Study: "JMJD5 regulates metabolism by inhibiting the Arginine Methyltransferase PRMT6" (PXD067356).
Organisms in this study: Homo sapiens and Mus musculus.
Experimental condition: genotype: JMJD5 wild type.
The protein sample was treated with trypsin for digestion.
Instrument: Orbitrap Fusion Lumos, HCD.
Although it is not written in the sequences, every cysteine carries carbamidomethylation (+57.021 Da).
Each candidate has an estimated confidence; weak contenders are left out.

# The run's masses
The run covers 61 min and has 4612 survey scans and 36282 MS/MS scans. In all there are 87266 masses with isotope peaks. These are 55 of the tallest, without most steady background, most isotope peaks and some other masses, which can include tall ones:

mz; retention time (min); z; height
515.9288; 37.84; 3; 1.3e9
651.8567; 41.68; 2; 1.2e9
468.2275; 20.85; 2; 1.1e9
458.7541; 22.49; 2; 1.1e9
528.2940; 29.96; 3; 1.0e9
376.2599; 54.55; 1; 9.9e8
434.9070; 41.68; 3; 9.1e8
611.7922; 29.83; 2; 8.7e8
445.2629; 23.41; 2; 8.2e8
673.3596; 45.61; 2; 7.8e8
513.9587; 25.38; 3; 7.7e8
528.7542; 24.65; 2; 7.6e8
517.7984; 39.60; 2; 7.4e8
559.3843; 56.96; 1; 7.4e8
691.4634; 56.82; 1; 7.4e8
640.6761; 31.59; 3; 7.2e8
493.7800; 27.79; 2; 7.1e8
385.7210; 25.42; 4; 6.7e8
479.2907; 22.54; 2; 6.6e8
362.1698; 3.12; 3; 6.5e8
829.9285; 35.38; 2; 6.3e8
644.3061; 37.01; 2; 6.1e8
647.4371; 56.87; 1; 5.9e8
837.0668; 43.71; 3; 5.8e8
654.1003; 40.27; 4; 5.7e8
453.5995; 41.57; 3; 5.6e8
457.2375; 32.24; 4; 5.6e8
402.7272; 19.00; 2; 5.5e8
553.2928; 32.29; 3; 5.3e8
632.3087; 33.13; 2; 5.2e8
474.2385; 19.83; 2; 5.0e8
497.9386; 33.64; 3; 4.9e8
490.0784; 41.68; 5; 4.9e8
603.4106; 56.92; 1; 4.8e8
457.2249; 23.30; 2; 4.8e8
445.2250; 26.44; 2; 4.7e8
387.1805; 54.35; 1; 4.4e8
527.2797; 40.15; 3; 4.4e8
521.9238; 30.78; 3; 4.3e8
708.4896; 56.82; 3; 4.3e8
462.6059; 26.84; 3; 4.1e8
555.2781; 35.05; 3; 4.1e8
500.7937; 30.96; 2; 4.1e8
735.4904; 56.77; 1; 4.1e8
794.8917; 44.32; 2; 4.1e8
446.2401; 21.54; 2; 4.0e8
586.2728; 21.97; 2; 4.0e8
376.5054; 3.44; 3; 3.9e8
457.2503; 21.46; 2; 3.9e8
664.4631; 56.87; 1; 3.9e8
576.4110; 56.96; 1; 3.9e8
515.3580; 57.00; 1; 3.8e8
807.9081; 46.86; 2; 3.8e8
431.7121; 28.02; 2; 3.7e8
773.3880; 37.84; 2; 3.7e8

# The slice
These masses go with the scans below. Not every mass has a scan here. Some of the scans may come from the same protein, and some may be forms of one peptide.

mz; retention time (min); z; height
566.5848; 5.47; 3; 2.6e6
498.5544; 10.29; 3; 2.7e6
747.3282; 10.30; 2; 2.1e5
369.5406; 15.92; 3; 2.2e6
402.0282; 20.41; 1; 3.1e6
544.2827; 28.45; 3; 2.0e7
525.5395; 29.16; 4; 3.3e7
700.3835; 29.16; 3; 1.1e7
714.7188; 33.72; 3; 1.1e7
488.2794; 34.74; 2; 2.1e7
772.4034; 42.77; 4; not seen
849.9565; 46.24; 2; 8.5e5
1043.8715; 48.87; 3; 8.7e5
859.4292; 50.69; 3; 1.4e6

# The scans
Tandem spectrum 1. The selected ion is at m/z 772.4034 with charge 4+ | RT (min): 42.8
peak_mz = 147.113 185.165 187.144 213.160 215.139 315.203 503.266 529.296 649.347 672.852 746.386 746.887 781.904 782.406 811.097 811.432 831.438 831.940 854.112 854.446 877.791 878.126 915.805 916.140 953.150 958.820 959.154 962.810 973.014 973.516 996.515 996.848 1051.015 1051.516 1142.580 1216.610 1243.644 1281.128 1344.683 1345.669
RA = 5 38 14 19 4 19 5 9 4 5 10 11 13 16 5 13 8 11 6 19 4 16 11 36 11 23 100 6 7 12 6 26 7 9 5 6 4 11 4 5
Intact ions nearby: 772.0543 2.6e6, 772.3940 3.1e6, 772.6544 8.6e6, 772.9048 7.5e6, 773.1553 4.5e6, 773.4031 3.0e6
Marked peaks: {"y1": 147.113, "y3": 315.203, "y5": 503.266, "y10++": 529.296, "y12": 1243.644, "y13++": 672.852, "y14++": 746.386, "y15++": 781.904, "y16++": 831.438, "y19++": 973.014, "y24+++": 811.097, "y25+++": 854.112, "y26+++": 877.791, "y27+++": 915.805, "y28+++": 958.820, "y29+++": 996.515, "b2": 213.160, "b11": 1142.580, "a2": 185.165, "y14++ isotope": 746.887, "y15++ isotope": 782.406, "y24+++ isotope": 811.432, "y16++ isotope": 831.940, "y19++ isotope": 973.516}
Rank 1: VLENAEGARTTPSVVAFTADGERLVGMPAK [secure]
From: Stress-70 protein, mitochondrial (HSPA9, P38646)

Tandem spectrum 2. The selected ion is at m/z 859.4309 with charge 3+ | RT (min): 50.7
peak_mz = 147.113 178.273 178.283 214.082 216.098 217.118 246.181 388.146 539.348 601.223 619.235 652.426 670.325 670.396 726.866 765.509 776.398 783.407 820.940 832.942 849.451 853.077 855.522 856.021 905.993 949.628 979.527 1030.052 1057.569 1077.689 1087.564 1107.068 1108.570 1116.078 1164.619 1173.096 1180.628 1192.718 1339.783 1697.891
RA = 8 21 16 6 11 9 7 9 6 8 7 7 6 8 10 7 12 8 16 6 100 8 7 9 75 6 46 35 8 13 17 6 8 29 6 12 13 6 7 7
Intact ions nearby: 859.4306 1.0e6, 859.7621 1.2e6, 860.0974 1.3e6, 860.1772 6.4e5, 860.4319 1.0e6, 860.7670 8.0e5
Marked peaks: {"y1": 147.113, "y2": 246.181, "y5": 652.426, "y6": 765.509, "y8": 949.628, "y9": 1077.689, "y9++": 539.348, "y10": 1192.718, "y11": 1339.783, "y11++": 670.396, "y14++": 820.940, "y15": 1697.891, "y15++": 849.451, "y16++": 905.993, "y17++": 979.527, "y18++": 1030.052, "y19++": 1087.564, "y20++": 1116.078, "y21++": 1173.096, "b6": 619.235, "y20-H2O++": 1107.068, "b2-H2O": 214.082, "b6-H2O": 601.223, "TN internal": 216.098, "TNGD internal": 388.146}
Rank 1: (carb)-STNGDTFLGGEDFDQALLRHIVK [probable]
From: Stress-70 protein, mitochondrial (HSPA9, P38646)

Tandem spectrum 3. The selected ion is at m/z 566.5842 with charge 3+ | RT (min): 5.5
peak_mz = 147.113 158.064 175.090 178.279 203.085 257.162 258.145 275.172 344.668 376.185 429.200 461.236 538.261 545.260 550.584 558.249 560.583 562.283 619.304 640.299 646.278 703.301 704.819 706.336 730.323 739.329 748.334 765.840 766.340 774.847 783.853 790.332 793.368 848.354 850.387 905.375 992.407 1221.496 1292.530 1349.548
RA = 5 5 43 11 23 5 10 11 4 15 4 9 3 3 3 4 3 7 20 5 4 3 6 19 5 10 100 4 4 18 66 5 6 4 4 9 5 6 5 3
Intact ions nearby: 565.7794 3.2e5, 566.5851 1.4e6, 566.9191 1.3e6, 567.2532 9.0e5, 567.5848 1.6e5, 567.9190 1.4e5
Marked peaks: {"y1": 147.113, "y2": 275.172, "y4": 461.236, "y5": 562.283, "y6": 619.304, "y7": 706.336, "y8": 793.368, "y9": 850.387, "y13++": 640.299, "y14++": 704.819, "y15++": 748.334, "y16++": 783.853, "b2": 203.085, "b8": 848.354, "b9": 905.375, "b10": 992.407, "y2-H2O": 257.162, "y2-NH3": 258.145, "y5-NH3": 545.260, "y7-H2O++": 344.668, "y15-H2O++": 739.329, "y16-H2O++": 774.847, "a2": 175.090, "p-H2O+++": 560.583}
Rank 1: MASEREGSGSSGTGEQK [secure]
From: Stress-70 protein, mitochondrial (HSPA9, P38646)

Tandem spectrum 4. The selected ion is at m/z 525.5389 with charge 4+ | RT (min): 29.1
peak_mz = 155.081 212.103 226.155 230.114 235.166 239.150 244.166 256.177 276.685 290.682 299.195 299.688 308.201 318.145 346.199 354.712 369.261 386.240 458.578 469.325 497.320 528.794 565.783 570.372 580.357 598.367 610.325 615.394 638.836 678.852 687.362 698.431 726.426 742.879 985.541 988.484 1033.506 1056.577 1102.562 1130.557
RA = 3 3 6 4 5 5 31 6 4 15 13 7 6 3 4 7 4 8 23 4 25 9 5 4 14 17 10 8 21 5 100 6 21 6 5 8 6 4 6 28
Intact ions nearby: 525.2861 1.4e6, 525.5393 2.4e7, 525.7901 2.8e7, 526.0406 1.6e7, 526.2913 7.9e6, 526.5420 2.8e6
Marked peaks: {"y2": 244.166, "y4": 386.240, "y9": 985.541, "y10": 1056.577, "y10++": 528.794, "y11++": 610.325, "y12++": 638.836, "y13++": 687.362, "y13+++": 458.578, "b2": 256.177, "b3": 369.261, "b4": 497.320, "b5": 598.367, "b5++": 299.688, "b6": 726.426, "y2-H2O": 226.155, "y13-NH3++": 678.852, "y14-NH3++": 742.879, "b2-NH3": 239.150, "b5-H2O": 580.357, "b5-H2O++": 290.682, "b6-H2O++": 354.712, "a4": 469.325, "a5": 570.372, "a6": 698.431, "PG internal": 155.081, "QT-H2O internal": 212.103, "QT internal": 230.114, "PGY internal": 318.145}
Rank 1: VRIQTQPGYANTLRDAAPK [secure]
From: Solute carrier family 25 member 3 (SLC25A3, Q00325)

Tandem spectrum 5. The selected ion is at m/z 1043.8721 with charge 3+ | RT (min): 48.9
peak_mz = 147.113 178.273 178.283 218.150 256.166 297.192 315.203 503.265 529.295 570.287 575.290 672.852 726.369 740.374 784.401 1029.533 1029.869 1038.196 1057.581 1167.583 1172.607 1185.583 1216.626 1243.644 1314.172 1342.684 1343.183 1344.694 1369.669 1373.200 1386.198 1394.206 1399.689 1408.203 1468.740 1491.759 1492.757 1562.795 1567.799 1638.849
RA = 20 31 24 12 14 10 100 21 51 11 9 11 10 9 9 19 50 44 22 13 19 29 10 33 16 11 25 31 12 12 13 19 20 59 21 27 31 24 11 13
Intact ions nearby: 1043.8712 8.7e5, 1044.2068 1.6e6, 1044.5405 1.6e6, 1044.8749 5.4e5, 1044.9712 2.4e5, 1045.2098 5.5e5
Marked peaks: {"y1": 147.113, "y2": 218.150, "y3": 315.203, "y5": 503.265, "y10": 1057.581, "y10++": 529.295, "y11": 1172.607, "y12": 1243.644, "y13": 1344.694, "y13++": 672.852, "y14": 1491.759, "y15": 1562.795, "y27++": 1373.200, "b2": 256.166, "b5": 570.287, "b11": 1185.583, "b13": 1369.669, "b14": 1468.740, "b15": 1567.799, "b15++": 784.401, "b16": 1638.849, "b25++": 1314.172, "b26++": 1342.684, "b27++": 1408.203, "y3-H2O": 297.192, "b11-H2O": 1167.583, "b27-NH3++": 1399.689, "p-NH3+++": 1038.196, "b26++ isotope": 1343.183, "y14 isotope": 1492.757}
Rank 1: (carb)-VLENAEGARTTPSVVAFTADGERLVGMPAK [uncertain]
From: Stress-70 protein, mitochondrial (HSPA9, P38646), if the peptide is right

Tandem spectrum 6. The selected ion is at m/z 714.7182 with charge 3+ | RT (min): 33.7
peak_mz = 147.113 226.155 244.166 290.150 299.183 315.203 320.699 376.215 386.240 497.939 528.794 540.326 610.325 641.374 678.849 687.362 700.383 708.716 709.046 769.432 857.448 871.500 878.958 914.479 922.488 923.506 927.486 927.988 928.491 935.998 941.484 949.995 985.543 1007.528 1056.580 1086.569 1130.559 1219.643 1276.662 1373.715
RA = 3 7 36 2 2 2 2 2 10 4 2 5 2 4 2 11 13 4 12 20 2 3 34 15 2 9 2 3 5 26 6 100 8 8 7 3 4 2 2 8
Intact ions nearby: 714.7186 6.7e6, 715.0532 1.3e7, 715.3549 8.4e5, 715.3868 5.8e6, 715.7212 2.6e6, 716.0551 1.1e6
Against scan 4, this peptide measures about 43.01 Da heavier. The peaks in common include scan 4's y2, y4, y9, y10, y10++, y11++ and y13++. Moved by the same mass: scan 4's b2 to 299.183, b4 to 540.326, b5 to 641.374, b6 to 769.432.
Marked peaks: {"y1": 147.113, "y2": 244.166, "y3": 315.203, "y4": 386.240, "y8": 871.500, "y9": 985.543, "y10": 1056.580, "y10++": 528.794, "y11": 1219.643, "y11++": 610.325, "y12": 1276.662, "y13": 1373.715, "y13++": 687.362, "y17++": 922.488, "b2": 299.183, "b4": 540.326, "b5": 641.374, "b6": 769.432, "b8": 923.506, "b9": 1086.569, "b15++": 878.958, "b16++": 914.479, "b17++": 949.995, "y2-H2O": 226.155, "y13-NH3++": 678.849, "b6-H2O++": 376.215, "b17-NH3++": 941.484, "p-H2O+++": 708.716, "p-NH3+++": 709.046}
Rank 1: (carb)-VRIQTQPGYANTLRDAAPK [favoured]
From: Solute carrier family 25 member 3 (SLC25A3, Q00325), if the peptide is right

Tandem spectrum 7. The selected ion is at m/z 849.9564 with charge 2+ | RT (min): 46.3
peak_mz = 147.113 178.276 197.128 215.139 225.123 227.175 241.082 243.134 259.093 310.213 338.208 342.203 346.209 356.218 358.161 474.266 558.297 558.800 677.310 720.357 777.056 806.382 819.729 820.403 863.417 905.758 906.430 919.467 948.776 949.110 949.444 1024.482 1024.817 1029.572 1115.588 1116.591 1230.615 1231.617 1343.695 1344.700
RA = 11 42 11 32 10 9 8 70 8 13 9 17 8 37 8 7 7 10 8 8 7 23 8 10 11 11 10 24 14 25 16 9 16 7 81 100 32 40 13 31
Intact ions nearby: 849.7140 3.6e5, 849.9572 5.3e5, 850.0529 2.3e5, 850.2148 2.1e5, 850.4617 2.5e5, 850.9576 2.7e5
Marked peaks: {"y1": 147.113, "y3": 346.209, "y4": 474.266, "y7": 806.382, "y8": 919.467, "y10": 1115.588, "y10++": 558.297, "y11": 1230.615, "y12": 1343.695, "b2": 243.134, "b3": 356.218, "b2-H2O": 225.123, "b3-H2O": 338.208, "a2": 215.139, "PV internal": 197.128, "LI internal": 227.175, "PVL internal": 310.213, "ILD internal": 342.203, "y10 isotope": 1116.591, "y11 isotope": 1231.617}
Rank 1: ELILDPVLSNMQAQK [secure]
From: Mediator of RNA polymerase II transcription subunit 12-like protein (MED12L, Q86YW9)

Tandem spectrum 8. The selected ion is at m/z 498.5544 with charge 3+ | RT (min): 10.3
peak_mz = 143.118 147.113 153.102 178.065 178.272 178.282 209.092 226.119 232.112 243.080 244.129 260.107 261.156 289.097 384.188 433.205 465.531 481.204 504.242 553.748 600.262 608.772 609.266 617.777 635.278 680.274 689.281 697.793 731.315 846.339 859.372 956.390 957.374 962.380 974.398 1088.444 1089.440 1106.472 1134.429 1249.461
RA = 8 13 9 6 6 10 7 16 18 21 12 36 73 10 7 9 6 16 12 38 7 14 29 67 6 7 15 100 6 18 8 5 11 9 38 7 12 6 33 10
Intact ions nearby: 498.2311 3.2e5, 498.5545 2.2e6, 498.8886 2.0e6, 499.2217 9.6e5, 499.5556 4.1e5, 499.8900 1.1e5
Marked peaks: {"y1": 147.113, "y2": 261.156, "y4": 433.205, "y5": 504.242, "y6": 635.278, "y10++": 553.748, "y11++": 617.777, "y12++": 697.793, "y12+++": 465.531, "b2": 260.107, "b7": 859.372, "y2-NH3": 244.129, "y11-H2O++": 608.772, "y11-NH3++": 609.266, "y12-NH3++": 689.281, "a2": 232.112, "CQ internal": 289.097}
Rank 1: VCQGEREMAGDNK [secure]
From: Stress-70 protein, mitochondrial (HSPA9, P38646)

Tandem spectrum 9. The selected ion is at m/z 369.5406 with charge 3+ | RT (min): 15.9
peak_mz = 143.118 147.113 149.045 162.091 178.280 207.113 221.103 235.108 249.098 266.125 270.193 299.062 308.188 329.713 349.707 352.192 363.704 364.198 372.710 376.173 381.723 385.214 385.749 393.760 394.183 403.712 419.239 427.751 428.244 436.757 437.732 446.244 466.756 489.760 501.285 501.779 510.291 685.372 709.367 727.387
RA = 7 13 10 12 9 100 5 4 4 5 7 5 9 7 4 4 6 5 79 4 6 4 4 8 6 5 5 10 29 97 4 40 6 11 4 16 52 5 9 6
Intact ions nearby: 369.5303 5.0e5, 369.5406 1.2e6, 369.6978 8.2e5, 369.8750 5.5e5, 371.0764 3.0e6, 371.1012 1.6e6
Marked peaks: {"y1": 147.113, "y7++": 436.757, "y8++": 510.291, "b2": 235.108, "y5-NH3": 685.372, "y7-H2O++": 427.751, "y7-NH3++": 428.244, "y8-H2O++": 501.285, "y8-NH3++": 501.779, "a2": 207.113, "IR internal": 270.193}
Rank 1: SFGIRRNEK [probable]
From: Large ribosomal subunit protein uL5 (RPL11, P62913)

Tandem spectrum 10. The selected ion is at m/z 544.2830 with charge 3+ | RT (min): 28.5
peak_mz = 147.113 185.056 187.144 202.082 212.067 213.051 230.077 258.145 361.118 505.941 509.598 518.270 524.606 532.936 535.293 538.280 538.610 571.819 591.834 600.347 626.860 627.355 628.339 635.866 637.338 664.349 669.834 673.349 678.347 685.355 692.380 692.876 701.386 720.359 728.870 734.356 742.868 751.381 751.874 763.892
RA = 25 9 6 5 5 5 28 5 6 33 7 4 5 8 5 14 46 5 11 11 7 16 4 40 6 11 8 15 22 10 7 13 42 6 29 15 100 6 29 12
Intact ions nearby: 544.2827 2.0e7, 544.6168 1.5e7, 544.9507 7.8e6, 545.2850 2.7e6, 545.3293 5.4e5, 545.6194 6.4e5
Marked peaks: {"y1": 147.113, "y10++": 600.347, "y11++": 635.866, "y12++": 701.386, "y13+++": 505.941, "b2": 230.077, "b3": 361.118, "b12++": 678.347, "b13++": 742.868, "y2-H2O": 258.145, "y9-NH3++": 535.293, "y10-NH3++": 591.834, "y11-H2O++": 626.860, "y11-NH3++": 627.355, "y12-H2O++": 692.380, "y12-NH3++": 692.876, "b2-H2O": 212.067, "b2-NH3": 213.051, "b12-NH3++": 669.834, "b13-NH3++": 734.356, "a2": 202.082, "p-H2O+++": 538.280, "p-NH3+++": 538.610}
Rank 1: DNMALQRVREAAEK [probable]
From: Stress-70 protein, mitochondrial (HSPA9, P38646)

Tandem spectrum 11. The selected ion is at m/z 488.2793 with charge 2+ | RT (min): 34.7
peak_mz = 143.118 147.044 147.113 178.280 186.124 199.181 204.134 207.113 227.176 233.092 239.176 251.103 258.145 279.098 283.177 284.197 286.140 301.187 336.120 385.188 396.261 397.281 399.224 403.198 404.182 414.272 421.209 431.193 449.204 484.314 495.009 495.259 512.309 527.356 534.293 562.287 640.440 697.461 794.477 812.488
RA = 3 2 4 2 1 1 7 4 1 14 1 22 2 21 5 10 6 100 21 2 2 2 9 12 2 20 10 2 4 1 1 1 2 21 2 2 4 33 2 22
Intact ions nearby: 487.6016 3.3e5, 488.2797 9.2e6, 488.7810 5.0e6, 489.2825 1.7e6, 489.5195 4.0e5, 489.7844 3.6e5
Marked peaks: {"y1": 147.113, "y2": 204.134, "y3": 301.187, "y4": 414.272, "y5": 527.356, "y6": 640.440, "y7": 697.461, "y8": 812.488, "b2": 279.098, "b3": 336.120, "b4": 449.204, "b5": 562.287, "y2-H2O": 186.124, "y3-H2O": 283.177, "y4-H2O": 396.261, "y8-H2O": 794.477, "b4-H2O": 431.193, "a2": 251.103, "a4": 421.209, "a5": 534.293, "II-CO internal": 199.181, "II internal": 227.176, "GII internal": 284.197, "DGI internal": 286.140, "GIIL internal": 397.281, "DGII internal": 399.224}
Rank 1: YDGIILPGK [secure]
From: Large ribosomal subunit protein uL5 (RPL11, P62913)

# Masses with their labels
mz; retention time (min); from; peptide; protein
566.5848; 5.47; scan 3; MASEREGSGSSGTGEQK; HSPA9
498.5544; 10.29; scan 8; VCQGEREMAGDNK; HSPA9
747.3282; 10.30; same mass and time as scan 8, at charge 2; VCQGEREMAGDNK; HSPA9
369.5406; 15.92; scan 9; SFGIRRNEK; RPL11
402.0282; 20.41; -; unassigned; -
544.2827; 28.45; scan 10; DNMALQRVREAAEK; HSPA9
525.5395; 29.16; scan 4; VRIQTQPGYANTLRDAAPK; SLC25A3
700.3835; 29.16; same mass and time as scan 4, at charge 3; VRIQTQPGYANTLRDAAPK; SLC25A3
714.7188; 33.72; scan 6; (carb)-VRIQTQPGYANTLRDAAPK (uncertain); SLC25A3, if the peptide is right
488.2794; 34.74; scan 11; YDGIILPGK; RPL11
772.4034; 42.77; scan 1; VLENAEGARTTPSVVAFTADGERLVGMPAK; HSPA9
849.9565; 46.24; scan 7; ELILDPVLSNMQAQK; MED12L
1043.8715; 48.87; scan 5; (carb)-VLENAEGARTTPSVVAFTADGERLVGMPAK (only a guess); HSPA9, if the peptide is right
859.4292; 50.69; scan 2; (carb)-STNGDTFLGGEDFDQALLRHIVK; HSPA9

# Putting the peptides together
- Scans 1, 2, 3, 8 and 10: 5 peptides of Stress-70 protein, mitochondrial (HSPA9, P38646). These scans cover residues 77-106, 266-288, 301-314, 486-498 and 655-671 of its 679 residues. Scan 5 may belong here too.
- Scans 9 and 11: 2 peptides of Large ribosomal subunit protein uL5 (RPL11, P62913). These scans cover residues 59-67 and 170-178 of its 178 residues.